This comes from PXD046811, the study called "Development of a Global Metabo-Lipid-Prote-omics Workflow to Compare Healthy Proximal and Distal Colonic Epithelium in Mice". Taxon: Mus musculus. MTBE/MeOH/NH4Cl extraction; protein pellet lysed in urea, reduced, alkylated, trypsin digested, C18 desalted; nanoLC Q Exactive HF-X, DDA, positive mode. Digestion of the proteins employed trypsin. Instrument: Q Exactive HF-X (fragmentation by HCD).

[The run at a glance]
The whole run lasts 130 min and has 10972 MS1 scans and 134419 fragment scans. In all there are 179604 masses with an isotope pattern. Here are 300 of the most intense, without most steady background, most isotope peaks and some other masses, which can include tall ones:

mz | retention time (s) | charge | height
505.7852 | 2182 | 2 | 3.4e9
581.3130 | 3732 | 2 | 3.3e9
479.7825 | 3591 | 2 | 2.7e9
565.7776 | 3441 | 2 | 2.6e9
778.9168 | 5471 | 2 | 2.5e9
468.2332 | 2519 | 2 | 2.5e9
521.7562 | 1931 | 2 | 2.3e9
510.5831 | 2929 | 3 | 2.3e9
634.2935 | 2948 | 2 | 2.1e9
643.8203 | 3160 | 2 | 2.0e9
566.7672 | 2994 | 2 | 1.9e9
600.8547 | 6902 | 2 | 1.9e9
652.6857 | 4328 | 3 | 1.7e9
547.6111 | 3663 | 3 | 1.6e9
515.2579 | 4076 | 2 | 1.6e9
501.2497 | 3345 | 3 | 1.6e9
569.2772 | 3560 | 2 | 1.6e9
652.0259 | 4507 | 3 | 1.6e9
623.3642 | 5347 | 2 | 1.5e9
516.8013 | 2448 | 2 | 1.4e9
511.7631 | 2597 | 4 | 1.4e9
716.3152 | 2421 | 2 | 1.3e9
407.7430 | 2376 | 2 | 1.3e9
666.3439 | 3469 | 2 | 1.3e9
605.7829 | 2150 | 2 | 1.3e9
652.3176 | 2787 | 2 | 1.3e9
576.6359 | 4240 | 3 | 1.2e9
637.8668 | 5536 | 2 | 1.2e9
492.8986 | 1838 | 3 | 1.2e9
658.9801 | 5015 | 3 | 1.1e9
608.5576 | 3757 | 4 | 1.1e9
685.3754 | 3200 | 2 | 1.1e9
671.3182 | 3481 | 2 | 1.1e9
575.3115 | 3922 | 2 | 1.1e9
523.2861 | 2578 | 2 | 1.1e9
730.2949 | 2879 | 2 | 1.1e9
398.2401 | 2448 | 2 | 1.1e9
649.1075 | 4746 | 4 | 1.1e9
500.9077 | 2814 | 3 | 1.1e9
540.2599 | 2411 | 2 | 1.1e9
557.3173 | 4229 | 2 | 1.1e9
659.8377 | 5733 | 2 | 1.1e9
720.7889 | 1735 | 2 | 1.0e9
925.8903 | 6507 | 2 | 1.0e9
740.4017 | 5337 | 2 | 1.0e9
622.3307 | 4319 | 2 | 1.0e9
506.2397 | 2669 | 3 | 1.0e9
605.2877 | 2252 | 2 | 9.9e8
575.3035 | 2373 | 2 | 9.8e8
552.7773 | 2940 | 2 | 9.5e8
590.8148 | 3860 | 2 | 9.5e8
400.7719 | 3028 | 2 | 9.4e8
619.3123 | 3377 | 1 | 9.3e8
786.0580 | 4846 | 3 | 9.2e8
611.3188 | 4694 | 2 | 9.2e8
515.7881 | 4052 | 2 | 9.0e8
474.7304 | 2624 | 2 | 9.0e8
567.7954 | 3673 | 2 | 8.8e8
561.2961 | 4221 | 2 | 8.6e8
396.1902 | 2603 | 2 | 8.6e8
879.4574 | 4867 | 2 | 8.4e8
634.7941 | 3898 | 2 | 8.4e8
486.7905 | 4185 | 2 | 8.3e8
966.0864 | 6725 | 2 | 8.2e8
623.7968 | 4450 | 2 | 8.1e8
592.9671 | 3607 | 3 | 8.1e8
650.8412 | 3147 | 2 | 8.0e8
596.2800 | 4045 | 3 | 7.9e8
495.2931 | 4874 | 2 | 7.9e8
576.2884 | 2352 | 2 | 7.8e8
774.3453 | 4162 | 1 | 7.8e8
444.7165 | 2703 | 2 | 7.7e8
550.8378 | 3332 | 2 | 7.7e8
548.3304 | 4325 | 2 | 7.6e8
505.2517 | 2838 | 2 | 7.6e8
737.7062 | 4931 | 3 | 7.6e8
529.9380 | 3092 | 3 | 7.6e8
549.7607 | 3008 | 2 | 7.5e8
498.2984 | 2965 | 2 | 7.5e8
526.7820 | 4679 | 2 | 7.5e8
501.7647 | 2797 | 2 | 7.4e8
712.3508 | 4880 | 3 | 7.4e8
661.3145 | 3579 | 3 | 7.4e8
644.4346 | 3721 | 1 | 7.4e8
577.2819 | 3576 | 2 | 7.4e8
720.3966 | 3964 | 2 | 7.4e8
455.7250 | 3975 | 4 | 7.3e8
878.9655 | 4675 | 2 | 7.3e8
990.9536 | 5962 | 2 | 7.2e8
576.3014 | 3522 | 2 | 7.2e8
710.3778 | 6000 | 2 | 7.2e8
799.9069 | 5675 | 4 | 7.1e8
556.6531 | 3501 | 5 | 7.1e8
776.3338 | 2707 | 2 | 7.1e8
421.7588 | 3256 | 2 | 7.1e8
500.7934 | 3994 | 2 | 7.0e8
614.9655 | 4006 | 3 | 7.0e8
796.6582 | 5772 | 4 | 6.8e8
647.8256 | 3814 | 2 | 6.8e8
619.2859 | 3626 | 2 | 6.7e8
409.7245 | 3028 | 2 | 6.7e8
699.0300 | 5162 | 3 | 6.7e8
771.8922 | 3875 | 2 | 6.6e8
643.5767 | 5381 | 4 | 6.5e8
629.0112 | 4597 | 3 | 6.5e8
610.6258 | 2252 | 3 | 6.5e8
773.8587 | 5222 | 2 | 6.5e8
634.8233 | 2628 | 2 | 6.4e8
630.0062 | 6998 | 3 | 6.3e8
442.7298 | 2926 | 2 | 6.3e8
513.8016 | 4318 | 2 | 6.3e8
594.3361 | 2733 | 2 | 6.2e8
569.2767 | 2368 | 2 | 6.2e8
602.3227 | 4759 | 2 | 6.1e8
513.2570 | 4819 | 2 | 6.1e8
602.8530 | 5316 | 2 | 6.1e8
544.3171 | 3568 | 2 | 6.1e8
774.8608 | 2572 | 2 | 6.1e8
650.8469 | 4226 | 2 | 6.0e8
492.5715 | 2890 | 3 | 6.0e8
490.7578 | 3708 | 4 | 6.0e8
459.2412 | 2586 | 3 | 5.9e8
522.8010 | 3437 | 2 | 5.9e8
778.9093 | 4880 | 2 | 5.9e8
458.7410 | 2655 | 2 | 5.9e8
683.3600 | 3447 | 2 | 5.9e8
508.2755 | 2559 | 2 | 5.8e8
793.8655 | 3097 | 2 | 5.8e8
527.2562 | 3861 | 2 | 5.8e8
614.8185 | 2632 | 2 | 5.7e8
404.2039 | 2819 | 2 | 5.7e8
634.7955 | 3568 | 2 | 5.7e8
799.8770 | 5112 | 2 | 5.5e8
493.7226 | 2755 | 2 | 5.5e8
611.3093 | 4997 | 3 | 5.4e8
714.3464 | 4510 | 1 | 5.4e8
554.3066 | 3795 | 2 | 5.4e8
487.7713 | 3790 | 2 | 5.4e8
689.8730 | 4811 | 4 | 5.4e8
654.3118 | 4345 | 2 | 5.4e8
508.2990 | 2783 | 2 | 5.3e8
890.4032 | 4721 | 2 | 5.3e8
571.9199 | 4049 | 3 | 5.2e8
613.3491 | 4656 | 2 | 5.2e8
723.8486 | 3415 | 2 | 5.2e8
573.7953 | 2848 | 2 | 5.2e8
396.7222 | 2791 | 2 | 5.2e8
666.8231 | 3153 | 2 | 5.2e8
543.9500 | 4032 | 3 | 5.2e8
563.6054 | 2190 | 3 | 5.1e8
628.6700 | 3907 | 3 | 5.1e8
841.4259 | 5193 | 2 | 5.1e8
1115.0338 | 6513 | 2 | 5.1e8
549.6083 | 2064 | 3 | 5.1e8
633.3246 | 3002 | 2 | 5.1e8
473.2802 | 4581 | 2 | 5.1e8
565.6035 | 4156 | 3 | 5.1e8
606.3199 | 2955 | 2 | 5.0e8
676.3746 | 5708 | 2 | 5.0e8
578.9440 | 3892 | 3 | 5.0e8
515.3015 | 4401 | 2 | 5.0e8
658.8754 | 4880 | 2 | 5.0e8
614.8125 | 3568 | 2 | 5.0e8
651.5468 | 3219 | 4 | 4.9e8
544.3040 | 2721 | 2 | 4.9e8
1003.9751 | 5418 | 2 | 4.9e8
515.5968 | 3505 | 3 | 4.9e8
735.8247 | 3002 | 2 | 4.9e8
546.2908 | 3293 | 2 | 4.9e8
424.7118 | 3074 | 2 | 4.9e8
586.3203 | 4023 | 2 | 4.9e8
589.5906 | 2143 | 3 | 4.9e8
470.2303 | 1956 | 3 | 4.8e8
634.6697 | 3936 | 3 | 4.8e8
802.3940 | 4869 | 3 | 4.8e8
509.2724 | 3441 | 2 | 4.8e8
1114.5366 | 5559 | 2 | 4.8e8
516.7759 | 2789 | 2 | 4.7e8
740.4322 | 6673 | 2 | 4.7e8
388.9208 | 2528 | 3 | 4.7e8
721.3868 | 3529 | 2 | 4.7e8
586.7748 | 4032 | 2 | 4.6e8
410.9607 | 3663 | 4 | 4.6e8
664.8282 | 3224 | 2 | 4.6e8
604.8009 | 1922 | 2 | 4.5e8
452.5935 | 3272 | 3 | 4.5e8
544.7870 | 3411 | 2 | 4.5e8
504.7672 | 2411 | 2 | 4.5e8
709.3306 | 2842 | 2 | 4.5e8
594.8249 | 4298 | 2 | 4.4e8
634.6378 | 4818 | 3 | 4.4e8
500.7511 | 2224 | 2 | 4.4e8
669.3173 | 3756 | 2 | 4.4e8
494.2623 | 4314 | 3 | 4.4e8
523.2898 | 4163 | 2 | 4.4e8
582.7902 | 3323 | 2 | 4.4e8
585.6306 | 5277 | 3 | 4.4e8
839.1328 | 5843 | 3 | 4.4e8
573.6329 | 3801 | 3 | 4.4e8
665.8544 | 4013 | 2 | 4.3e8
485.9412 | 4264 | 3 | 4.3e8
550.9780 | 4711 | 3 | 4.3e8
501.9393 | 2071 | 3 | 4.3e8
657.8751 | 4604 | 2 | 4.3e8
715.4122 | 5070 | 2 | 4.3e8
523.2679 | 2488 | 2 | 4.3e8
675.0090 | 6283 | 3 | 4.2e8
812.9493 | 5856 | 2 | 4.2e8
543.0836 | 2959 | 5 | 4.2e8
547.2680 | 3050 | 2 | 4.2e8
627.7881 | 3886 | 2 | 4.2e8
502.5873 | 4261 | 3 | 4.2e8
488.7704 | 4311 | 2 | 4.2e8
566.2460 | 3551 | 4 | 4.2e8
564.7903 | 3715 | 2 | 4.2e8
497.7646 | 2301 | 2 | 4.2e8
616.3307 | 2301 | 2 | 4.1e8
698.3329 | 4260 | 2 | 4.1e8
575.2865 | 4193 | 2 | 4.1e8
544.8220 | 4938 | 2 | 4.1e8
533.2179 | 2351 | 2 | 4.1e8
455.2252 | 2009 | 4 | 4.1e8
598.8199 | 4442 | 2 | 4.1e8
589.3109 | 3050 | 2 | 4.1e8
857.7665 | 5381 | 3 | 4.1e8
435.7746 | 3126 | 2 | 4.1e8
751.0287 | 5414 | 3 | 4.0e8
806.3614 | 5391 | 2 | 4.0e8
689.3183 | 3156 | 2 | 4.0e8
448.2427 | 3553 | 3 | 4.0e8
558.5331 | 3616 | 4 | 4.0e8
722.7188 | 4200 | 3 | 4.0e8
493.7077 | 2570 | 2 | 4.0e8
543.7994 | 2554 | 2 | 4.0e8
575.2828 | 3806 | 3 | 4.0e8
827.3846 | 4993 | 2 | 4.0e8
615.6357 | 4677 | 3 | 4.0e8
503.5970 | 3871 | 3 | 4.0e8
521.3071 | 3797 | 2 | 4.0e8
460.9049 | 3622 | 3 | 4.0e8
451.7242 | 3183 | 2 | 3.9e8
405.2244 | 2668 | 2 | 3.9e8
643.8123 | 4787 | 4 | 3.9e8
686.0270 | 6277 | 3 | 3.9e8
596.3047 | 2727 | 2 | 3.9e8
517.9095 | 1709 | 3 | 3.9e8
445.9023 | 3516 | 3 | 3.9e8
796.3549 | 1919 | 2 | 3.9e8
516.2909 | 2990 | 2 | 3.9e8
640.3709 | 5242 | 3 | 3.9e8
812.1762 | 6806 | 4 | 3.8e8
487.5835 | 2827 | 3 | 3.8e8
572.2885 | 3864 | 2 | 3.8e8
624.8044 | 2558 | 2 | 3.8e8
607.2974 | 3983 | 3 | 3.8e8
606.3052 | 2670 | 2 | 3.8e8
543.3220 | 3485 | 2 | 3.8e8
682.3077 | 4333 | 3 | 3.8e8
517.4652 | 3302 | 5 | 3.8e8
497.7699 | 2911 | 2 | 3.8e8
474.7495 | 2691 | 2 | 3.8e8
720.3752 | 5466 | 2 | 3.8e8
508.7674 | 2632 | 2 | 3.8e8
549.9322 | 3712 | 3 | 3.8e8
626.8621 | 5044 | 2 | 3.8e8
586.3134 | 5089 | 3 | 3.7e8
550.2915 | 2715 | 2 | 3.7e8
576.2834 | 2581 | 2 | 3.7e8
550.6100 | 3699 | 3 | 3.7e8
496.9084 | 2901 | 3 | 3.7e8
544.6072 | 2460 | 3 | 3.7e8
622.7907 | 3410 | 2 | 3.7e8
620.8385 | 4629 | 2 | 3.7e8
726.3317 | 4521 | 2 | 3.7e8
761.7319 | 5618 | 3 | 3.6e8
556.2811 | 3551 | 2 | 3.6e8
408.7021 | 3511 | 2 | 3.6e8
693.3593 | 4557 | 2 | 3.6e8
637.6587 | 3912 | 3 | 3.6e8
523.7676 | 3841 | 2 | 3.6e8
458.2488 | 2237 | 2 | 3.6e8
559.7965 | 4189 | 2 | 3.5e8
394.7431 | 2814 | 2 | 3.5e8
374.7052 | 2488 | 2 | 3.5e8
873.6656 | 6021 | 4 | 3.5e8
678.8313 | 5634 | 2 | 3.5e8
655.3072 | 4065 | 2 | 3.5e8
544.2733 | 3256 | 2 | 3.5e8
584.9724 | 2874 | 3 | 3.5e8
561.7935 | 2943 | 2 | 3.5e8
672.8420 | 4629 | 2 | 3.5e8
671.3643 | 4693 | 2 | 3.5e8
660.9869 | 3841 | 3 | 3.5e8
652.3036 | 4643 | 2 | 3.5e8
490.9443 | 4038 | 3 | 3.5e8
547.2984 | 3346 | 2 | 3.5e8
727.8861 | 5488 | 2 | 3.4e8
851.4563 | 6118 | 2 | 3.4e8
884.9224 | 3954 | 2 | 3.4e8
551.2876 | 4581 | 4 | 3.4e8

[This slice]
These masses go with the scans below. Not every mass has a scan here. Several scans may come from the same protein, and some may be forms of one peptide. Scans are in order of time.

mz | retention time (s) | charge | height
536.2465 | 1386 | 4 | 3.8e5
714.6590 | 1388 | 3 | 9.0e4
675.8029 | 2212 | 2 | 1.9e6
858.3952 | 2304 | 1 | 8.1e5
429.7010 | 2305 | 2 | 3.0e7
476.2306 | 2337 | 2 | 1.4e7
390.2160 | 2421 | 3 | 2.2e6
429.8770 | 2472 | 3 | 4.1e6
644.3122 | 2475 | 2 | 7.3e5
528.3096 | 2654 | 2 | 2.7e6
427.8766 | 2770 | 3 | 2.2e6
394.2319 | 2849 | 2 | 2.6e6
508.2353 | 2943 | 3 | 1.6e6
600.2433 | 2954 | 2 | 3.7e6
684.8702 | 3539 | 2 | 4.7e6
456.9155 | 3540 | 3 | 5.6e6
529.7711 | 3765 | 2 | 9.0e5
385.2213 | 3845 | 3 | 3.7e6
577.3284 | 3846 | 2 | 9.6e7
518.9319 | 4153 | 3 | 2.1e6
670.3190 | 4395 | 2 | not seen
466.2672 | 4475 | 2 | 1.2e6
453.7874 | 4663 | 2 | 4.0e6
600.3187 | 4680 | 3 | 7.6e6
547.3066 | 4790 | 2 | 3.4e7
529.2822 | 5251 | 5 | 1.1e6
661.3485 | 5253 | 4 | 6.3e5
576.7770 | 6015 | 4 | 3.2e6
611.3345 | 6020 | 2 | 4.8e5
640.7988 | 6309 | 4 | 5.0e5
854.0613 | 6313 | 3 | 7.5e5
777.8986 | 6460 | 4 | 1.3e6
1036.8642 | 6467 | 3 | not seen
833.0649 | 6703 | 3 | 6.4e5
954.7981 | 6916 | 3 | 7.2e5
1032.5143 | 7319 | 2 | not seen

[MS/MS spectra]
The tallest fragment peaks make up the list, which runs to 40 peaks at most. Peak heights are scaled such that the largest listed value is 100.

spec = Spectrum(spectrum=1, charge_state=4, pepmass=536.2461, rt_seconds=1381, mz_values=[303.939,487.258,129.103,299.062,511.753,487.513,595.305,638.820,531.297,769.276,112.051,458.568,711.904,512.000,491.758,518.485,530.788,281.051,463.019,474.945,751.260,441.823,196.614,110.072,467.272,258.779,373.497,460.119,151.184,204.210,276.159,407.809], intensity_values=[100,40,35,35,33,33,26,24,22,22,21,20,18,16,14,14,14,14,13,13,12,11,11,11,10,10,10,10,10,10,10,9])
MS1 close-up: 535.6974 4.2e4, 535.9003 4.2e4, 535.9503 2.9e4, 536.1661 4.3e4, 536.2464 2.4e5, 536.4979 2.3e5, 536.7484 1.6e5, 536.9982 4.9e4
Peptide call: EAHSDDNPSEGDGAVKKEEK, good
Source protein: Rho guanine nucleotide exchange factor 12 (Arhgef12, Q8R4H2)
Explained peaks: y1-H2O = 129.103, y11^2+ = 595.305, y12^2+ = 638.820, b7 = 769.276, y13^3+ = 458.568, y10^2+ = 530.788, b7-H2O = 751.260, H immonium = 110.072, y2 = 276.159

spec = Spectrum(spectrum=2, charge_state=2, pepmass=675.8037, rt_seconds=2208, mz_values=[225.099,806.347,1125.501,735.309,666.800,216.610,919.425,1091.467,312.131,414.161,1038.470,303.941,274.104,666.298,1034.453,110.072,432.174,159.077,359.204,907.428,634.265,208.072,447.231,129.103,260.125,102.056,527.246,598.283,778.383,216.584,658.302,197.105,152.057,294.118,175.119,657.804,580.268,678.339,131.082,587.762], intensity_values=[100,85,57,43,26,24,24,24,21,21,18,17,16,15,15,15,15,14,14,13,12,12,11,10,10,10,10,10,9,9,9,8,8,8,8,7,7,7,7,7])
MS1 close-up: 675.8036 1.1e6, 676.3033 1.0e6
Peptide call: TGTGDIATC[Carbamidomethyl]DSPR, firm
Source protein: Rho guanine nucleotide exchange factor 12 (Arhgef12, Q8R4H2)
Explained peaks: y7 = 806.347, y6 = 735.309, parent-H2O^2+ = 666.800, y8 = 919.425, y10 = 1091.467, b5-H2O = 414.161, int TGD = 274.104, y9 = 1034.453, b5 = 432.174, b2 = 159.077, y3 = 359.204, y5 = 634.265, b3 = 260.125, b6-H2O = 527.246, b7-H2O = 598.283, y1 = 175.119, a2 = 131.082, y11-H2O^2+ = 587.762

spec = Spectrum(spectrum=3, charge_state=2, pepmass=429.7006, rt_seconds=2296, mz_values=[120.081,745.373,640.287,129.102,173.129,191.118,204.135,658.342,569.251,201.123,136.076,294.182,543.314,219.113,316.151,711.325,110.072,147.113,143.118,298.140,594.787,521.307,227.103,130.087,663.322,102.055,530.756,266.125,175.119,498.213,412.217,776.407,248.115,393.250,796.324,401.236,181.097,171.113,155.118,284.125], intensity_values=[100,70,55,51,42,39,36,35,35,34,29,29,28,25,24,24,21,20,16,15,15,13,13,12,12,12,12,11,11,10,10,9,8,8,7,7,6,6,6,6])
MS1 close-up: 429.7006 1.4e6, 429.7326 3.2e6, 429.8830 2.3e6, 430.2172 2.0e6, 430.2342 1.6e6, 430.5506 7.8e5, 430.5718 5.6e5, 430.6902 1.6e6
Peptide call: FAAAYC[Carbamidomethyl]R, firm
Source protein: Pyruvate dehydrogenase E1 component subunit alpha, somatic form, mitochondrial (Pdha1, P35486)
Explained peaks: F immonium = 120.081, y5 = 640.287, a2 = 191.118, y4 = 569.251, Y immonium = 136.076, b2 = 219.113, y6 = 711.325, y1 = 175.119, y3 = 498.213
Looks chimeric with: LSDIPEGK, 2+, precursor 429.73. Ions: y1 = 147.113, b2 = 201.123, y2 = 204.135, b3 = 316.151, y5 = 543.314, y6 = 658.342, y7 = 745.373

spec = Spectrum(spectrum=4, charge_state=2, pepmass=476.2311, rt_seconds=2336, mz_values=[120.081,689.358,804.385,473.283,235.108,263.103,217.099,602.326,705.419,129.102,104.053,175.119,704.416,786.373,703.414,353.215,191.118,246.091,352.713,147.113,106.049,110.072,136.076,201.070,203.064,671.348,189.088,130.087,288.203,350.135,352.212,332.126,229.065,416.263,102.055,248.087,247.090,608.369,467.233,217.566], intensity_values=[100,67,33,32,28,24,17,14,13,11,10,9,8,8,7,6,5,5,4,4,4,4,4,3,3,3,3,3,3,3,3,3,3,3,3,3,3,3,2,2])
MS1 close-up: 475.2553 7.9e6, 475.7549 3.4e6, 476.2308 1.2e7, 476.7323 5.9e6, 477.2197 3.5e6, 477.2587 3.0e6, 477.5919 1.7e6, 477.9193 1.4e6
Peptide call: FDSEGQLR, firm
Source protein: Phosphoenolpyruvate carboxykinase [GTP], mitochondrial (Pck2, Q8BH04)
Explained peaks: F immonium = 120.081, y6 = 689.358, y7 = 804.385, y4 = 473.283, a2 = 235.108, b2 = 263.103, y5 = 602.326, y1 = 175.119, y7-H2O = 786.373, int DS = 203.064, y6-H2O = 671.348, y2 = 288.203, b3 = 350.135, b3-H2O = 332.126, y3 = 416.263, E immonium = 102.055

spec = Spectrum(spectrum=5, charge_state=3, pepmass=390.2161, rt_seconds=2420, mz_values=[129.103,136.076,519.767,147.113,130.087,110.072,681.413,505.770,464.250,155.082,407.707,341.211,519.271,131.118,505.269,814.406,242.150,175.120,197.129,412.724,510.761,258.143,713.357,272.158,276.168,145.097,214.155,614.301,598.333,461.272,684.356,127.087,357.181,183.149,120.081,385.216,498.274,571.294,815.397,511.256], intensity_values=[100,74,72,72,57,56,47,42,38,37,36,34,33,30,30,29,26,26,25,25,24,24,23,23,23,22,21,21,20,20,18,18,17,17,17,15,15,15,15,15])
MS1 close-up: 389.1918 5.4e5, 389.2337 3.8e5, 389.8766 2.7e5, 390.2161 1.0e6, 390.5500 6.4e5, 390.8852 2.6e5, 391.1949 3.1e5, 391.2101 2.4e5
Peptide call: IQLTDHTNVK, firm
Source protein: Dipeptidyl peptidase 4 (Dpp4, P28843)
Explained peaks: y1-H2O = 129.103, y9-NH3^2+ = 519.767, y1 = 147.113, y1-NH3 = 130.087, H immonium = 110.072, y8^2+ = 464.250, y7^2+ = 407.707, y9-H2O^2+ = 519.271, y7 = 814.406, b2 = 242.150, y6 = 713.357, a2 = 214.155, y5 = 598.333, y4 = 461.272, y6^2+ = 357.181

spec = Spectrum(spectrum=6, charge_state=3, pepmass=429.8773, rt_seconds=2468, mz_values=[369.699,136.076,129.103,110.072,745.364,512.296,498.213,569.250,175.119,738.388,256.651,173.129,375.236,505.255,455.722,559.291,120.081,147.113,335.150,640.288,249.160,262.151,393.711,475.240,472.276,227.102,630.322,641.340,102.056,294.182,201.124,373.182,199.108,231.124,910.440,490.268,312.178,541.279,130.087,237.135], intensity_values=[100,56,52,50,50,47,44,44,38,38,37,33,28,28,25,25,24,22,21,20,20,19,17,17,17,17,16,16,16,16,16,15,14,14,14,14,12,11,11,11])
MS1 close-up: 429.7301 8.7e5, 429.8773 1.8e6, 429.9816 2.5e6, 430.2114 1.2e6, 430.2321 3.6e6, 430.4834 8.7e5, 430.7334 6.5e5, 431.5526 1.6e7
Against scan 3, this peptide measures about 429.22 Da heavier. Recurring here: that scan's y1, y3, y4 and y5.
Peptide call: EATKFAAAYC[Carbamidomethyl]R, firm
Source protein: Pyruvate dehydrogenase E1 component subunit alpha, somatic form, mitochondrial (Pdha1, P35486)
Explained peaks: Y immonium = 136.076, y3 = 498.213, y4 = 569.250, y1 = 175.119, b5-H2O = 559.291, F immonium = 120.081, y2 = 335.150, y5 = 640.288, b6-H2O = 630.322, a1 = 102.056
Looks chimeric with: LKHVESIGDPEHISR, 4+, precursor 429.98. Ions: y2 = 262.151, y3 = 375.236, y4 = 512.296, y5 = 641.340, y6 = 738.388, y8 = 910.440

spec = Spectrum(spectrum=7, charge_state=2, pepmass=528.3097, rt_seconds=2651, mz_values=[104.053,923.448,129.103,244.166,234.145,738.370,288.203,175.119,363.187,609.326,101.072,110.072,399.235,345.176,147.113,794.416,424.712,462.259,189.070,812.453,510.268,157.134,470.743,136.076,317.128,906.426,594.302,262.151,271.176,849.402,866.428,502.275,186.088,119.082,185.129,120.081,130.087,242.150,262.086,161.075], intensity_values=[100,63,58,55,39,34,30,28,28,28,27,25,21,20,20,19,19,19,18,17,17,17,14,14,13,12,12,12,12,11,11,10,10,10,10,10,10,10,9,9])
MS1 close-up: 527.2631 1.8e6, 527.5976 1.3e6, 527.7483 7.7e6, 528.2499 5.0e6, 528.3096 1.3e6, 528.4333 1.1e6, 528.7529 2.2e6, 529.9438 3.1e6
Peptide call: GLAVKVEDPK, good
Source protein: ADP-ribose glycohydrolase MACROD1 (Macrod1, Q922B1)
Explained peaks: y1-H2O = 129.103, y2 = 244.166, y1 = 147.113, b8 = 812.453, y1-NH3 = 130.087, b3 = 242.150

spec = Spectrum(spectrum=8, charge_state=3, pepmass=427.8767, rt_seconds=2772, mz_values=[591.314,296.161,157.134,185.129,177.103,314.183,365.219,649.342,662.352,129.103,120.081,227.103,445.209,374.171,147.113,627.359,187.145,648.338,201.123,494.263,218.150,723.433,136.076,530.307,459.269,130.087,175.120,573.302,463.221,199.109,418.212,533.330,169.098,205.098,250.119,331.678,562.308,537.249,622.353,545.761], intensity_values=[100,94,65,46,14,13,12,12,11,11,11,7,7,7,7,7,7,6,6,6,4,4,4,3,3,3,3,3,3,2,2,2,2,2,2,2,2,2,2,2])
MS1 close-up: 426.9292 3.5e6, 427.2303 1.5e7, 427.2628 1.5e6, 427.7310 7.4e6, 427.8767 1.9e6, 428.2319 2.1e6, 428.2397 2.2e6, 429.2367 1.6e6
Peptide call: none found

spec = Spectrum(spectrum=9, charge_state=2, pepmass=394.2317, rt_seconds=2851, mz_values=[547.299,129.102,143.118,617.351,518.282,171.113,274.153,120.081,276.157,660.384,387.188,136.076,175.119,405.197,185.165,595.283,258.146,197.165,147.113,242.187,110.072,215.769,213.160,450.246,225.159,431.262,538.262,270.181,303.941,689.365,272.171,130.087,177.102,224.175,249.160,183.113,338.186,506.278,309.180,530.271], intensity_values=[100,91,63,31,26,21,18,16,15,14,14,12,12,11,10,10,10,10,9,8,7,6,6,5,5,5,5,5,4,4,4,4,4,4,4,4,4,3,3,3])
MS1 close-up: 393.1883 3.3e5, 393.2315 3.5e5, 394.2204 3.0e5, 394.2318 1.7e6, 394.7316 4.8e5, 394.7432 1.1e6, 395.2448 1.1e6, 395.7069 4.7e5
Peptide call: GLVIEEK, firm
Source protein: Phosphopantothenate--cysteine ligase (Ppcs, Q8VDG5)
Explained peaks: y1-H2O = 129.102, a2 = 143.118, y5 = 617.351, y4 = 518.282, b2 = 171.113, y2 = 276.157, y3-H2O = 387.188, y3 = 405.197, y2-H2O = 258.146, y1 = 147.113, a3 = 242.187, b3 = 270.181, y1-NH3 = 130.087, y5^2+ = 309.180

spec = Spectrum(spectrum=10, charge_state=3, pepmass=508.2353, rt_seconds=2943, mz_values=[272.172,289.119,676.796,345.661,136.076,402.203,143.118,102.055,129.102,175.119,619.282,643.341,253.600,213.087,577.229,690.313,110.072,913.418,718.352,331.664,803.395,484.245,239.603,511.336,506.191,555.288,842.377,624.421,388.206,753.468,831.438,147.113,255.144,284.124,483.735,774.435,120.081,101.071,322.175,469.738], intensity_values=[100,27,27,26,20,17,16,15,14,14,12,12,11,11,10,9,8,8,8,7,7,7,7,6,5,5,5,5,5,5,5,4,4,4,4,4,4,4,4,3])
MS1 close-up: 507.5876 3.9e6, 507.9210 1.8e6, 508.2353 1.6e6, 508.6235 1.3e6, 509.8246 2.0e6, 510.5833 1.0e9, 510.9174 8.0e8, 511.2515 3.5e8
Peptide call: AVDERFPGC[Carbamidomethyl]MQGR, good
Source protein: Phosphoenolpyruvate carboxykinase [GTP], mitochondrial (Pck2, Q8BH04)
Explained peaks: y11^2+ = 676.796, a2 = 143.118, E immonium = 102.055, y1 = 175.119, y10^2+ = 619.282, b6 = 718.352, F immonium = 120.081, Q immonium = 101.071
Looks chimeric with: HAC[Carbamidomethyl]HALLYAPDPR, 3+, precursor 507.59. Ions: y2 = 272.172, b4 = 506.191, y5 = 555.288, b5 = 577.229, b6 = 690.313, b7 = 803.395, y7 = 831.438

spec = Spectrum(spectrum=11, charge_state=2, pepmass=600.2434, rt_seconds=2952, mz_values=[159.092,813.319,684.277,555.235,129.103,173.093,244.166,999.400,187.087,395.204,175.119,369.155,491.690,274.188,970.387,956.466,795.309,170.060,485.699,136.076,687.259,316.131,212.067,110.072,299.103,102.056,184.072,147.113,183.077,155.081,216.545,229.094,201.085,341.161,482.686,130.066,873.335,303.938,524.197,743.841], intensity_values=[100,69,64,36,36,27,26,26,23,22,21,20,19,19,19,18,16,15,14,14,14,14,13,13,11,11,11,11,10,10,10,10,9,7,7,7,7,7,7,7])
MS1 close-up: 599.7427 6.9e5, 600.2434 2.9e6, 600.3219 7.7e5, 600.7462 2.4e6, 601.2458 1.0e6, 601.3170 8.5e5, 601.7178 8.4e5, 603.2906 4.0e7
Peptide call: EAWEEC[Carbamidomethyl]GYR, firm
Source protein: Uridine diphosphate glucose pyrophosphatase NUDT14 (Nudt14, Q9D142)
Explained peaks: W immonium = 159.092, y6 = 813.319, y5 = 684.277, y4 = 555.235, a2 = 173.093, y7 = 999.400, y3 = 395.204, y1 = 175.119, b3-H2O = 369.155, y7-NH3^2+ = 491.690, y6-H2O = 795.309, Y immonium = 136.076, int WE = 316.131, a1 = 102.056, b2-H2O = 183.077, b2 = 201.085

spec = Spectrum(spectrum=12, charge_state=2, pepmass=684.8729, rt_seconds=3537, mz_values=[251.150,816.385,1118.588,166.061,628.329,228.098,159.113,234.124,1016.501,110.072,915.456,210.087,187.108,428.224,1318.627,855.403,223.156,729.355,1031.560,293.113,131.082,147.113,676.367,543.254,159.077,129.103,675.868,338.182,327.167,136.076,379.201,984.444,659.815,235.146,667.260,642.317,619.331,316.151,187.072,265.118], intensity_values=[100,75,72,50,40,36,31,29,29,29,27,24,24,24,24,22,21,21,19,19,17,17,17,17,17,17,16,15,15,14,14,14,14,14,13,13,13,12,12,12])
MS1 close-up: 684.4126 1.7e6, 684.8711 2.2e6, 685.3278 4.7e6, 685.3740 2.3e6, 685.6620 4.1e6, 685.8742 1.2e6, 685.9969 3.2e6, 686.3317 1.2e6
Peptide call: IHSSGGPLQITMK, good
Source protein: Phosphopantothenate--cysteine ligase (Ppcs, Q8VDG5)
Explained peaks: b2 = 251.150, y11 = 1118.588, y12^2+ = 628.329, H immonium = 110.072, a2 = 223.156, y10 = 1031.560, y1 = 147.113, parent-H2O^2+ isotope = 676.367, y1-H2O = 129.103, parent-H2O^2+ = 675.868, b3 = 338.182, y3 = 379.201

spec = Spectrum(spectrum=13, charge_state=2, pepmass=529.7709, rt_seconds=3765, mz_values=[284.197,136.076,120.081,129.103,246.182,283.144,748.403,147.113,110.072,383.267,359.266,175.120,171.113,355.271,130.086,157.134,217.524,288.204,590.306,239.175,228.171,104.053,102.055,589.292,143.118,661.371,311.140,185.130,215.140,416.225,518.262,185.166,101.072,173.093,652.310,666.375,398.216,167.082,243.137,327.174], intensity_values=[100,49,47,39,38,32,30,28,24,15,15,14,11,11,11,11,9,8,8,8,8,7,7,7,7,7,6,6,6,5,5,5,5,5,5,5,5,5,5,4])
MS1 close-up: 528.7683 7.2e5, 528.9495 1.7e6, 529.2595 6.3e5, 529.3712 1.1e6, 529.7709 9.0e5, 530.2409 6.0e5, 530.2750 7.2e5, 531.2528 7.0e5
Peptide call: FYSMAAQIK, good
Source protein: Conserved oligomeric Golgi complex subunit 1 (Cog1, Q9Z160)
Explained peaks: Y immonium = 136.076, F immonium = 120.081, y1-H2O = 129.103, a2 = 283.144, y7 = 748.403, y1 = 147.113, y1-NH3 = 130.086, M immonium = 104.053, y6 = 661.371, b2 = 311.140, Q immonium = 101.072

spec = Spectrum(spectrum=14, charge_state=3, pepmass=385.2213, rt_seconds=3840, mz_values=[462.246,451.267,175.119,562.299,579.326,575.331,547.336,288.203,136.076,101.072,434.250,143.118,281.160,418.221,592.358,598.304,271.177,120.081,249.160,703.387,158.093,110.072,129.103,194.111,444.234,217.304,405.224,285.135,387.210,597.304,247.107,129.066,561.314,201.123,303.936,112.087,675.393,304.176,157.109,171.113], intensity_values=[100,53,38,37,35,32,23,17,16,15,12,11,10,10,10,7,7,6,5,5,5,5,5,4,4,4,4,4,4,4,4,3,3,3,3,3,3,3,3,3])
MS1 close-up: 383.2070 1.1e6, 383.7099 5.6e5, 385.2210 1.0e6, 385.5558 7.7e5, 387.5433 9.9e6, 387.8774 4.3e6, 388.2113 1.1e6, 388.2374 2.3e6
Peptide call: RFTGLQYLR, firm
Source protein: Lumican (Lum, P51885)
Explained peaks: b4 = 462.246, y3 = 451.267, y1 = 175.119, y4-NH3 = 562.299, y4 = 579.326, b5 = 575.331, a5 = 547.336, y2 = 288.203, Y immonium = 136.076, Q immonium = 101.072, a4 = 434.250, int GL-CO = 143.118, y2-NH3 = 271.177, F immonium = 120.081, b6 = 703.387, y1-NH3 = 158.093, b3-H2O^2+ = 194.111, b4-H2O = 444.234, b3 = 405.224, b3-H2O = 387.210, y4-H2O = 561.314, R-NH3 immonium = 112.087, a6 = 675.393, b2 = 304.176, y1-H2O = 157.109, int GL = 171.113

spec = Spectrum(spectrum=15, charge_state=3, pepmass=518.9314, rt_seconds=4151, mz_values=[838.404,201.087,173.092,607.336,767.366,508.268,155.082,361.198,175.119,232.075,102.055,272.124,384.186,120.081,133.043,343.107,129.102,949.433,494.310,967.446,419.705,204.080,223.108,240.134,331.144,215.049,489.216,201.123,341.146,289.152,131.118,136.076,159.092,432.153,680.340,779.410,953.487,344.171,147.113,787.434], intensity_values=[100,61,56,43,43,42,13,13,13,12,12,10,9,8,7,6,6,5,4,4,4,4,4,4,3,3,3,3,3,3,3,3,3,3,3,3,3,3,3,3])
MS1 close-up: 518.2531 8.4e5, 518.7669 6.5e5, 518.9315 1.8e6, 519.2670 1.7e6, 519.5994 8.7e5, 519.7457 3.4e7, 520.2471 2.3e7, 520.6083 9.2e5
Peptide call: LC[Carbamidomethyl]QSLGELC[Carbamidomethyl]PHLK, good
Source protein: Conserved oligomeric Golgi complex subunit 1 (Cog1, Q9Z160)
Explained peaks: E immonium = 102.055, C(cam) immonium = 133.043, y1-H2O = 129.102, y4 = 494.310, b4 = 489.216, y8 = 953.487, y1 = 147.113
Looks chimeric with: AEAC[Carbamidomethyl]VFWR, 2+, precursor 519.75. Ions: y1 = 175.119, b2 = 201.087, b3 = 272.124, y2 = 361.198, b4 = 432.153, y3 = 508.268, y4 = 607.336, y5 = 767.366, y6 = 838.404, y7 = 967.446

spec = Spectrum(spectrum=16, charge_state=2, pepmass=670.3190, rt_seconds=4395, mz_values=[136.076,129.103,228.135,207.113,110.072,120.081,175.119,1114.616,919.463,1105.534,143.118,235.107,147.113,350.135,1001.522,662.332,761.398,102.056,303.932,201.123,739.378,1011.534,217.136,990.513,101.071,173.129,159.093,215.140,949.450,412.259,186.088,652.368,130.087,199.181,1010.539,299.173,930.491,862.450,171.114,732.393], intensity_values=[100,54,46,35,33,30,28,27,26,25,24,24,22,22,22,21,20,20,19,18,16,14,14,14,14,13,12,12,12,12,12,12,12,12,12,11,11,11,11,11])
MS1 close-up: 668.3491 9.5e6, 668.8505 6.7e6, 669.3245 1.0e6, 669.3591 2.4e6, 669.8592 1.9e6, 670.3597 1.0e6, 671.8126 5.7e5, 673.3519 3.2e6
Peptide call: YADAGTVQDMLR, firm
Source protein: Conserved oligomeric Golgi complex subunit 1 (Cog1, Q9Z160)
Explained peaks: Y immonium = 136.076, a2 = 207.113, y1 = 175.119, y8 = 919.463, y10 = 1105.534, b2 = 235.107, b3 = 350.135, y5 = 662.332, y6 = 761.398, y9 = 990.513, Q immonium = 101.071, y7 = 862.450

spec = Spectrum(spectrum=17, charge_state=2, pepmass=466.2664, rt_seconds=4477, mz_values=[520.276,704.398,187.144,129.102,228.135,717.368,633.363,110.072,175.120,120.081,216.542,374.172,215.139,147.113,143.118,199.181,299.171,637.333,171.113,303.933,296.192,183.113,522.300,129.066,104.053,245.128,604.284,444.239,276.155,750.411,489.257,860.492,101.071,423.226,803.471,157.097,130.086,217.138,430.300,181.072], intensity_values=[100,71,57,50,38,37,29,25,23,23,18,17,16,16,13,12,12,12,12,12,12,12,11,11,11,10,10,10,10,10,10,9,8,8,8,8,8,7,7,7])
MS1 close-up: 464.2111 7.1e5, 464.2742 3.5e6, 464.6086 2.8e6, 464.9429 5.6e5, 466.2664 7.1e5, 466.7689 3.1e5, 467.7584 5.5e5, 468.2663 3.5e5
Peptide call: AGVALPFEK, firm
Source protein: NEDD4-like E3 ubiquitin-protein ligase WWP2 (Wwp2, Q9DBH0)
Explained peaks: y4 = 520.276, y6 = 704.398, y1-H2O = 129.102, b3 = 228.135, y5 = 633.363, F immonium = 120.081, int PFE = 374.172, y1 = 147.113, int VA-CO = 143.118, b4 = 299.171, int VA = 171.113, b2 = 129.066, int PF = 245.128, y2 = 276.155, y8 = 860.492, a2 = 101.071, y3 = 423.226, y7 = 803.471, int GV = 157.097, y1-NH3 = 130.086

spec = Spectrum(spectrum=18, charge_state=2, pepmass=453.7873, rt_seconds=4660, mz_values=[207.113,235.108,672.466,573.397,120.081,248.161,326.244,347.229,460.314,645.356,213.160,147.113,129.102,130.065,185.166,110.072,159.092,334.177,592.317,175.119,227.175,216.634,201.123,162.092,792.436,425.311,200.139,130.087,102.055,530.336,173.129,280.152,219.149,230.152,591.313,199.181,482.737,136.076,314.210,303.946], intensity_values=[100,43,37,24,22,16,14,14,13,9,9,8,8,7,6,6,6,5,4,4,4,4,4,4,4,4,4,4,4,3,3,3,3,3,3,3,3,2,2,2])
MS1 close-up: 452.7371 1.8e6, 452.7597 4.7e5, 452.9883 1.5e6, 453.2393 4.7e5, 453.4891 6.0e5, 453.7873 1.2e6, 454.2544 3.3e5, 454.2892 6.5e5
Peptide call: SFVIIVTK, firm
Source protein: Phosphopantothenate--cysteine ligase (Ppcs, Q8VDG5)
Explained peaks: a2 = 207.113, b2 = 235.108, y6 = 672.466, y5 = 573.397, F immonium = 120.081, y2 = 248.161, int VII = 326.244, y3 = 347.229, y4 = 460.314, int VI = 213.160, y1 = 147.113, y1-H2O = 129.102, int VI-CO = 185.166, b3 = 334.177, int II = 227.175, int VT = 201.123, int VIIV = 425.311, y1-NH3 = 130.087, int VT-CO = 173.129, y2-H2O = 230.152, int II-CO = 199.181, int IVT = 314.210

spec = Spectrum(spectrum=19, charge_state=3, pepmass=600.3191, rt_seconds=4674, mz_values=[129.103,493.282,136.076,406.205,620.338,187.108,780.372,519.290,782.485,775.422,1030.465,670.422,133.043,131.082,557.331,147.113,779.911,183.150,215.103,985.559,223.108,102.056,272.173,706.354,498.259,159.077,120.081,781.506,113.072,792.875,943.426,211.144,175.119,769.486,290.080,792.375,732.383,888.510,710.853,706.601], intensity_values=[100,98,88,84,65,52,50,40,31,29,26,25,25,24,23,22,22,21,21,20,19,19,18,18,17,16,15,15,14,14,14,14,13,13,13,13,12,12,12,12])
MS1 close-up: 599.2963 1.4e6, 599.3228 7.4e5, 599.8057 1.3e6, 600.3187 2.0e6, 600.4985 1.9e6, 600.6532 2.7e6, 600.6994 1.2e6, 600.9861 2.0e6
Peptide call: SKDIILVSYC[Carbamidomethyl]TLGSSR, firm
Source protein: 3-alpha-hydroxysteroid dehydrogenase type 1 (Akr1c14, Q91WT7)
Explained peaks: Y immonium = 136.076, y4 = 406.205, y6 = 620.338, y7 = 780.372, y5 = 519.290, y9 = 1030.465, b6 = 670.422, C(cam) immonium = 133.043, b5 = 557.331, y8 = 943.426, y1 = 175.119, b7 = 769.486

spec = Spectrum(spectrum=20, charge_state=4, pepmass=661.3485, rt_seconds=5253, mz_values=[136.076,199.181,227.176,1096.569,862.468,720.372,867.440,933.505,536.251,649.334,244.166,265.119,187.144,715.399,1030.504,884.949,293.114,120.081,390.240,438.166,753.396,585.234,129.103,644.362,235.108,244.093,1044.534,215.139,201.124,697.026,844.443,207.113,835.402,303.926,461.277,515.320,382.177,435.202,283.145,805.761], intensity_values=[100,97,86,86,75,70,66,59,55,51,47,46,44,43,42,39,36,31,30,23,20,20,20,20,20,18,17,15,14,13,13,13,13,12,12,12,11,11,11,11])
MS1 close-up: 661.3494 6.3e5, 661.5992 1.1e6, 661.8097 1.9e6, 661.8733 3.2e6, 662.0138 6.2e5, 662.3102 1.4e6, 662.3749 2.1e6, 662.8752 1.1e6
Peptide call: IDGVAVGLC[Carbamidomethyl]AHSPYLRPFTLHYR, tentative
Source protein: Uridine diphosphate glucose pyrophosphatase NUDT14 (Nudt14, Q9D142), if the peptide is right
Explained peaks: Y immonium = 136.076, b9-H2O = 867.440, y7 = 933.505, F immonium = 120.081, y19^3+ = 753.396, y17^2+ = 1044.534, a2 = 201.124
Looks chimeric with: LLYAFAEATVPK, 2+, precursor 661.87. Ions: b2 = 227.176, y2 = 244.166, b3 = 390.240, b4 = 461.277, y5 = 515.320, y6 = 644.362, y7 = 715.399, y8 = 862.468, y10 = 1096.569

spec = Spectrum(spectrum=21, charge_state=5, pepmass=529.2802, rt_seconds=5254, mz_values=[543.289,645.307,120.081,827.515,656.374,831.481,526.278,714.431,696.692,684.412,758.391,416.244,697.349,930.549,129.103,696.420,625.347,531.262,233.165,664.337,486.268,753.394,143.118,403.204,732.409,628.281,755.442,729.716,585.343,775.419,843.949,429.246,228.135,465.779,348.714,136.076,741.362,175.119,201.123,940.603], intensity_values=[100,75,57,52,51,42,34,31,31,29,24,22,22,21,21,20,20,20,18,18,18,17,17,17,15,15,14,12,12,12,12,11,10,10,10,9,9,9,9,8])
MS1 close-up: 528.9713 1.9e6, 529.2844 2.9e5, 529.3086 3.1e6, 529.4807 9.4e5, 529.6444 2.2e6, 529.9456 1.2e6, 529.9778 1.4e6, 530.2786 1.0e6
Peptide call: IDGVAVGLC[Carbamidomethyl]AHSPYLRPFTLHYR, good
Source protein: Uridine diphosphate glucose pyrophosphatase NUDT14 (Nudt14, Q9D142)
Explained peaks: F immonium = 120.081, y17^3+ = 696.692, y19^3+ = 753.394, y18^3+ = 729.716, y12^2+ = 775.419, y13^2+ = 843.949, Y immonium = 136.076, y1 = 175.119, a2 = 201.123

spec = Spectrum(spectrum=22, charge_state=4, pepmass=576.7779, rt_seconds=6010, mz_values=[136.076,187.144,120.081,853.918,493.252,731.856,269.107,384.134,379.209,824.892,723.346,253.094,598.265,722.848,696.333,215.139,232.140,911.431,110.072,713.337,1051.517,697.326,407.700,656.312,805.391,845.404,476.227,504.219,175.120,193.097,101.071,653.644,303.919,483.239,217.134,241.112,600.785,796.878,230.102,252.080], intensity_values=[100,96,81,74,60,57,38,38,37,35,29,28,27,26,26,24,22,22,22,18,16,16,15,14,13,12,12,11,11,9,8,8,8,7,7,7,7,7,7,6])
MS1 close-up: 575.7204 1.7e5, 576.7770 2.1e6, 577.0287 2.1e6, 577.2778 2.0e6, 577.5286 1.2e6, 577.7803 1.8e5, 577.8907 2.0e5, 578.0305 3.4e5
Peptide call: TIMHDPFAMRPFFGYNFGR, firm
Source protein: Phosphoenolpyruvate carboxykinase [GTP], mitochondrial (Pck2, Q8BH04)
Explained peaks: Y immonium = 136.076, a2 = 187.144, F immonium = 120.081, y14^2+ = 853.918, y4 = 493.252, y12^2+ = 731.856, int MH = 269.107, int MHD = 384.134, y3 = 379.209, b14^2+ = 824.892, y12-NH3^2+ = 723.346, int HD = 253.094, b5 = 598.265, b12^2+ = 722.848, y11^2+ = 696.333, b2 = 215.139, y2 = 232.140, y15^2+ = 911.431, H immonium = 110.072, y6 = 713.337, y17^3+ = 697.326, y5 = 656.312, y13^2+ = 805.391, y14-NH3^2+ = 845.404, y4-NH3 = 476.227, y1 = 175.120, y16^3+ = 653.644, b4 = 483.239, int MH-CO = 241.112, b10^2+ = 600.785, y13-NH3^2+ = 796.878

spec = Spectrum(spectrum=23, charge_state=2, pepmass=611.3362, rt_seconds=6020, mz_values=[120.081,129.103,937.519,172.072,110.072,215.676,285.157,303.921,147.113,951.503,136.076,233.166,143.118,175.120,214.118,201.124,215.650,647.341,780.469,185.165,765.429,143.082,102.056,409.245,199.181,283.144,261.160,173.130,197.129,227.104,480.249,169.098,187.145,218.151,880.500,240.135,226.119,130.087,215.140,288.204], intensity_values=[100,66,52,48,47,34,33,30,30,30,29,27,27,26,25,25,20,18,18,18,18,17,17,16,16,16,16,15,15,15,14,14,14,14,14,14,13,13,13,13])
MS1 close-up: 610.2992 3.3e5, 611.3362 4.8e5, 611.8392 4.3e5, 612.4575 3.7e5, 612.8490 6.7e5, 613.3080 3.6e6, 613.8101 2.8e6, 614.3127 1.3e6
Peptide call: NGIGNLLMYVK, firm
Source protein: Conserved oligomeric Golgi complex subunit 1 (Cog1, Q9Z160)
Explained peaks: y1-H2O = 129.103, y8 = 937.519, b2 = 172.072, b3 = 285.157, y1 = 147.113, Y immonium = 136.076, y3 = 409.245, y7 = 880.500, y1-NH3 = 130.087

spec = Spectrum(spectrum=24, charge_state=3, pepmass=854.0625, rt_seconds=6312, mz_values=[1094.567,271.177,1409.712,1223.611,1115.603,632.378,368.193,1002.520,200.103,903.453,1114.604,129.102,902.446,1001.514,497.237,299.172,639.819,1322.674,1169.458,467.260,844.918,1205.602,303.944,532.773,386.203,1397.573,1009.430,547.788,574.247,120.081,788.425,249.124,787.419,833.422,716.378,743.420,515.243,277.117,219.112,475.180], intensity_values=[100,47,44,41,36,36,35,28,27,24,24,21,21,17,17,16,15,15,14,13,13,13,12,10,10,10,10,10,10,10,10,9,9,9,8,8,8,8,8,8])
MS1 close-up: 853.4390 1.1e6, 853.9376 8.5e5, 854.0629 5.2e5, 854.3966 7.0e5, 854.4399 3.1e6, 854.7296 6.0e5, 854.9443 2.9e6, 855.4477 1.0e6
Peptide call: DEHGKLLAEAVDLC[Carbamidomethyl]DTWEAMEK, tentative
Source protein: 3-alpha-hydroxysteroid dehydrogenase type 1 (Akr1c14, Q91WT7), if the peptide is right
Explained peaks: y1-H2O = 129.102, b12^2+ = 639.819, y9 = 1169.458, b10^2+ = 532.773, y11 = 1397.573, y8 = 1009.430
Looks chimeric with: EFESVLVDAFSHVAR, 2+, precursor 853.43. Ions: b2 = 277.117, y7 = 787.419, y8 = 902.446, y9 = 1001.514, y10 = 1114.604

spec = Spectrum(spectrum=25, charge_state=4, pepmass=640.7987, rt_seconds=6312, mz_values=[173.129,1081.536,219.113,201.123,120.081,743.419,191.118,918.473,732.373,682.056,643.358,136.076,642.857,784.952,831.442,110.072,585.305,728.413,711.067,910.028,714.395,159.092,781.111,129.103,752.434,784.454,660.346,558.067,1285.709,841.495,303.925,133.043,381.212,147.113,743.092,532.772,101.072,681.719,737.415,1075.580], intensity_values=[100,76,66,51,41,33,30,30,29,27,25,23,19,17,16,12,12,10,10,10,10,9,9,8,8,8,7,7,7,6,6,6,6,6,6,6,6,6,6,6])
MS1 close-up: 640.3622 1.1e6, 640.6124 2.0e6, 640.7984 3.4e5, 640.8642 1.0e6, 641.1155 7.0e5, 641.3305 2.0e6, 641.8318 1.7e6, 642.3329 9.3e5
Peptide call: DEHGKLLAEAVDLC[Carbamidomethyl]DTWEAMEK, tentative
Source protein: 3-alpha-hydroxysteroid dehydrogenase type 1 (Akr1c14, Q91WT7), if the peptide is right
Explained peaks: H immonium = 110.072, W immonium = 159.092, y1-H2O = 129.103, C(cam) immonium = 133.043, y1 = 147.113, b10^2+ = 532.772
Looks chimeric with: TVYSVFGFSFK, 2+, precursor 641.33. Ions: b2 = 201.123, y3 = 381.212, y5 = 585.305, y6 = 732.373, y7 = 831.442, y8 = 918.473, y9 = 1081.536

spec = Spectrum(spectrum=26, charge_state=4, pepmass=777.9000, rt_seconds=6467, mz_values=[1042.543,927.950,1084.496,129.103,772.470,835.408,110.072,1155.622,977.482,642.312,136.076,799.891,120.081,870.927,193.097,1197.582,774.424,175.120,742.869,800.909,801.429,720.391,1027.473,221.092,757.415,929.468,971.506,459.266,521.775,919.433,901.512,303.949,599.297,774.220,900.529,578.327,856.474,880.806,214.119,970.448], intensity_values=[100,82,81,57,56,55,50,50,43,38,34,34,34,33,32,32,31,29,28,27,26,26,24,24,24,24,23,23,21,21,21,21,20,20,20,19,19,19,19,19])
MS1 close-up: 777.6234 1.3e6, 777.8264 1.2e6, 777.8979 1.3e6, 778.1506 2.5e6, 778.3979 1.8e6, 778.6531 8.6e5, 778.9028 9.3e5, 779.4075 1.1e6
Peptide call: GDITKLEVDAIVNAANSSLLGGGGVDGC[Carbamidomethyl]IHR, firm
Source protein: ADP-ribose glycohydrolase MACROD1 (Macrod1, Q922B1)
Explained peaks: b10 = 1042.543, y19^2+ = 927.950, y11 = 1084.496, y17^2+ = 835.408, H immonium = 110.072, b11 = 1155.622, y20^2+ = 977.482, y5 = 642.312, y16^2+ = 799.891, y18^2+ = 870.927, y12 = 1197.582, y1 = 175.120, y15^2+ = 742.869, b14^2+ = 720.391, y10 = 1027.473, b7 = 757.415, b9 = 971.506, b10^2+ = 521.775, y19-NH3^2+ = 919.433, y12^2+ = 599.297, b8 = 856.474, int VN = 214.119, y9 = 970.448

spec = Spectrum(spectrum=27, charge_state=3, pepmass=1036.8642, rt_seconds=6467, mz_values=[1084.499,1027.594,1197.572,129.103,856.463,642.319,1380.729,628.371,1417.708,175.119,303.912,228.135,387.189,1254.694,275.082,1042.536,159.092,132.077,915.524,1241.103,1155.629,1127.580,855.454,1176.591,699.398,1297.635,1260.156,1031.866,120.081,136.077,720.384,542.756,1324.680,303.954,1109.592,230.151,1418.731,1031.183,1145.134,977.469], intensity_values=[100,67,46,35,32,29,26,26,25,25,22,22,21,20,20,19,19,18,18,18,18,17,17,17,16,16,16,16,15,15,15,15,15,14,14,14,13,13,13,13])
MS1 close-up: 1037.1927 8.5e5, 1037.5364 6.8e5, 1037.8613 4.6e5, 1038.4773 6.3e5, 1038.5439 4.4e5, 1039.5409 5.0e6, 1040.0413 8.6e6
The same neutral mass as scan 26, at another charge and at about the same time. The peaks in common include scan 26's b10, b11, b14^2+, y1, y5, y11, y12 and y20^2+.
Peptide call: GDITKLEVDAIVNAANSSLLGGGGVDGC[Carbamidomethyl]IHR, good
Source protein: ADP-ribose glycohydrolase MACROD1 (Macrod1, Q922B1)
Explained peaks: y11 = 1084.499, y12 = 1197.572, b8 = 856.463, y5 = 642.319, b6 = 628.371, y1 = 175.119, int LGG = 228.135, b4 = 387.189, b12 = 1254.694, b10 = 1042.536, y25^2+ = 1241.103, b11 = 1155.629, y24^2+ = 1176.591, y26^2+ = 1297.635, b14^2+ = 720.384, y11^2+ = 542.756, int TK = 230.151, parent-NH3^3+ = 1031.183, y20^2+ = 977.469

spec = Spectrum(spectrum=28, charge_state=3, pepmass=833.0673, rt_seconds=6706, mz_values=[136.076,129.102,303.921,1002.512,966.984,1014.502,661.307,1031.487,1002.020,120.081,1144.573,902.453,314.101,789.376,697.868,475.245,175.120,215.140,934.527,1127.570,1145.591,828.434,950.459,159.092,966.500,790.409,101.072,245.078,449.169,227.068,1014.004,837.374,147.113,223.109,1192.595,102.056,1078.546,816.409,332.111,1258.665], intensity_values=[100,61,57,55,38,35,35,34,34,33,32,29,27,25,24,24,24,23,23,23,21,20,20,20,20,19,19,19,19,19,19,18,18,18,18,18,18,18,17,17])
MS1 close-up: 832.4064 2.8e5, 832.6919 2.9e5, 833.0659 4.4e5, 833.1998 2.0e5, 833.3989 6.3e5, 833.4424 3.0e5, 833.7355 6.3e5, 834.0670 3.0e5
Peptide call: EDSYANYFIHLLEIQADYHR, firm
Source protein: SH3 domain-binding protein 1 (Sh3bp1, P55194)
Explained peaks: Y immonium = 136.076, y5 = 661.307, y8 = 1031.487, y16^2+ = 1002.020, F immonium = 120.081, y9 = 1144.573, y7 = 902.453, b3-H2O = 314.101, y6 = 789.376, y11^2+ = 697.868, y3 = 475.245, y1 = 175.120, y9-NH3 = 1127.570, y15^2+ = 966.500, Q immonium = 101.072, b2 = 245.078, b2-H2O = 227.068, a1 = 102.056, b3 = 332.111

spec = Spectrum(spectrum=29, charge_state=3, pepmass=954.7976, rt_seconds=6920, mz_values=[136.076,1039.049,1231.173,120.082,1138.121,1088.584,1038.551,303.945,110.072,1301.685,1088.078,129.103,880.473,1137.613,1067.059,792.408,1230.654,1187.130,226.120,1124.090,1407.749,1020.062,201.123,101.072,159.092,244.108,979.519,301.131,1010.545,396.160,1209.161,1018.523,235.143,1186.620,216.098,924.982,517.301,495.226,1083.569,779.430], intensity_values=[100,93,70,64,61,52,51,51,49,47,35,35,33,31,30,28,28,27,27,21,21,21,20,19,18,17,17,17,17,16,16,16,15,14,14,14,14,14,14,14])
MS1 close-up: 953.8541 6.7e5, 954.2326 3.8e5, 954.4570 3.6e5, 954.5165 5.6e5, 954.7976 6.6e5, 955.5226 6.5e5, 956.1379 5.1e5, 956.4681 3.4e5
Peptide call: MKGNFTLPEVAEC[Carbamidomethyl]FDEITYVELQK via the M+1 peak, tentative
Source protein: Heterogeneous nuclear ribonucleoprotein U (Hnrnpu, Q8VEK3), if the peptide is right
Explained peaks: Y immonium = 136.076, F immonium = 120.082, y1-H2O = 129.103, y7 = 880.473, b7 = 792.408, Q immonium = 101.072, b9 = 1018.523, y4 = 517.301, y6 = 779.430

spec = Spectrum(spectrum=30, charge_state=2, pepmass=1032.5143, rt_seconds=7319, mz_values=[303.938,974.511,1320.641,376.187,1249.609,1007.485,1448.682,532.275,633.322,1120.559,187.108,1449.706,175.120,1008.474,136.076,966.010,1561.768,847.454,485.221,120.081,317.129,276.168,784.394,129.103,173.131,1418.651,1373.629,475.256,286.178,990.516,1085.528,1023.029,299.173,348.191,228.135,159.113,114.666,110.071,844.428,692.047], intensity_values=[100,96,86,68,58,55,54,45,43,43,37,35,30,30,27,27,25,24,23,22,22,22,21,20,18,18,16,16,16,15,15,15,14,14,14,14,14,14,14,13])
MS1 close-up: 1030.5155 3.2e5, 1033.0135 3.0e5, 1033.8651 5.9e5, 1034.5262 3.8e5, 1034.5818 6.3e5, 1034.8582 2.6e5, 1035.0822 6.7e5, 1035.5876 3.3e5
Peptide call: SVVGC[Carbamidomethyl]IQAELC[Carbamidomethyl]TIEEVTR, firm
Source protein: Conserved oligomeric Golgi complex subunit 1 (Cog1, Q9Z160)
Explained peaks: y11 = 1320.641, y10 = 1249.609, y8 = 1007.485, y12 = 1448.682, y5 = 633.322, y9 = 1120.559, b2 = 187.108, y1 = 175.120, y13 = 1561.768, y7 = 847.454, b5-H2O = 485.221, int VGC[Carbamidomethyl] = 317.129, y2 = 276.168, b3 = 286.178, a2 = 159.113

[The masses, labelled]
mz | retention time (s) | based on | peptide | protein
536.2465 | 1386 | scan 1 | EAHSDDNPSEGDGAVKKEEK | Arhgef12
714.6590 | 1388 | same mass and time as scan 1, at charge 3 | EAHSDDNPSEGDGAVKKEEK | Arhgef12
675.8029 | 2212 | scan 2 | TGTGDIATC[Carbamidomethyl]DSPR | Arhgef12
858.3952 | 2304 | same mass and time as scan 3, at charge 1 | FAAAYC[Carbamidomethyl]R | Pdha1
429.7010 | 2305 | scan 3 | FAAAYC[Carbamidomethyl]R | Pdha1
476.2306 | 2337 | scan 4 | FDSEGQLR | Pck2
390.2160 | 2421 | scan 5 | IQLTDHTNVK | Dpp4
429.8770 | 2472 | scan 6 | EATKFAAAYC[Carbamidomethyl]R | Pdha1
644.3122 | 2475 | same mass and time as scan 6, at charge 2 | EATKFAAAYC[Carbamidomethyl]R | Pdha1
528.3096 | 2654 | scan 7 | GLAVKVEDPK | Macrod1
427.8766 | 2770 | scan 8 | unlabelled | -
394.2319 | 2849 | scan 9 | GLVIEEK | Ppcs
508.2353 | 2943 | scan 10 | AVDERFPGC[Carbamidomethyl]MQGR | Pck2
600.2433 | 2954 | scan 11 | EAWEEC[Carbamidomethyl]GYR | Nudt14
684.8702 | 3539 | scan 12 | IHSSGGPLQITMK | Ppcs
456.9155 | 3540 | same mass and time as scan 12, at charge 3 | IHSSGGPLQITMK | Ppcs
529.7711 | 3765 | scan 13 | FYSMAAQIK | Cog1
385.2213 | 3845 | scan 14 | RFTGLQYLR | Lum
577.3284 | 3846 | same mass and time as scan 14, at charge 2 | RFTGLQYLR | Lum
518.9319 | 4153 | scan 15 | LC[Carbamidomethyl]QSLGELC[Carbamidomethyl]PHLK | Cog1
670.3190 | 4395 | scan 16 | YADAGTVQDMLR | Cog1
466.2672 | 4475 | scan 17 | AGVALPFEK | Wwp2
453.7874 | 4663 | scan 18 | SFVIIVTK | Ppcs
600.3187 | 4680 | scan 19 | SKDIILVSYC[Carbamidomethyl]TLGSSR | Akr1c14
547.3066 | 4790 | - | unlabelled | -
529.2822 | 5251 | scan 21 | IDGVAVGLC[Carbamidomethyl]AHSPYLRPFTLHYR | Nudt14
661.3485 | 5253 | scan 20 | IDGVAVGLC[Carbamidomethyl]AHSPYLRPFTLHYR (uncertain) | Nudt14, if the peptide is right
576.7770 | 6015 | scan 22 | TIMHDPFAMRPFFGYNFGR | Pck2
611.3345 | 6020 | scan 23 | NGIGNLLMYVK | Cog1
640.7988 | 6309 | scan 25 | DEHGKLLAEAVDLC[Carbamidomethyl]DTWEAMEK (uncertain) | Akr1c14, if the peptide is right
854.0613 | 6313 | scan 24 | DEHGKLLAEAVDLC[Carbamidomethyl]DTWEAMEK (uncertain) | Akr1c14, if the peptide is right
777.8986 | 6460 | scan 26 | GDITKLEVDAIVNAANSSLLGGGGVDGC[Carbamidomethyl]IHR | Macrod1
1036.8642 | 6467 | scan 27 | GDITKLEVDAIVNAANSSLLGGGGVDGC[Carbamidomethyl]IHR | Macrod1
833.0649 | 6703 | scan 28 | EDSYANYFIHLLEIQADYHR | Sh3bp1
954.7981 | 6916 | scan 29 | MKGNFTLPEVAEC[Carbamidomethyl]FDEITYVELQK via the M+1 peak (uncertain) | Hnrnpu, if the peptide is right
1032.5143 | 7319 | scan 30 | SVVGC[Carbamidomethyl]IQAELC[Carbamidomethyl]TIEEVTR | Cog1

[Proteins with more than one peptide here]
- Scans 1 and 2: 2 peptides of Rho guanine nucleotide exchange factor 12 (Arhgef12, Q8R4H2). These scans cover residues 1317-1329 and 1386-1405 of its 1543 residues.
- Scans 3 and 6: 2 peptides of Pyruvate dehydrogenase E1 component subunit alpha, somatic form, mitochondrial (Pdha1, P35486). These scans cover residues 264-274 of its 390 residues.
- Scans 4, 10 and 22: 3 peptides of Phosphoenolpyruvate carboxykinase [GTP], mitochondrial (Pck2, Q8BH04). These scans cover residues 143-155, 335-342 and 492-510 of its 640 residues.
- Scans 7, 26 and 27: 2 peptides of ADP-ribose glycohydrolase MACROD1 (Macrod1, Q922B1). These scans cover residues 132-141 and 157-187 of its 323 residues.
- Scans 9, 12 and 18: 3 peptides of Phosphopantothenate--cysteine ligase (Ppcs, Q8VDG5). These scans cover residues 196-208, 265-272 and 288-294 of its 311 residues.
- Scans 11 and 21: 2 peptides of Uridine diphosphate glucose pyrophosphatase NUDT14 (Nudt14, Q9D142). These scans cover residues 4-26 and 122-130 of its 222 residues. Scan 20 may belong here too.
- Scans 13, 15, 16, 23 and 30: 5 peptides of Conserved oligomeric Golgi complex subunit 1 (Cog1, Q9Z160). These scans cover residues 113-121, 363-373, 558-569, 578-595 and 615-627 of its 980 residues.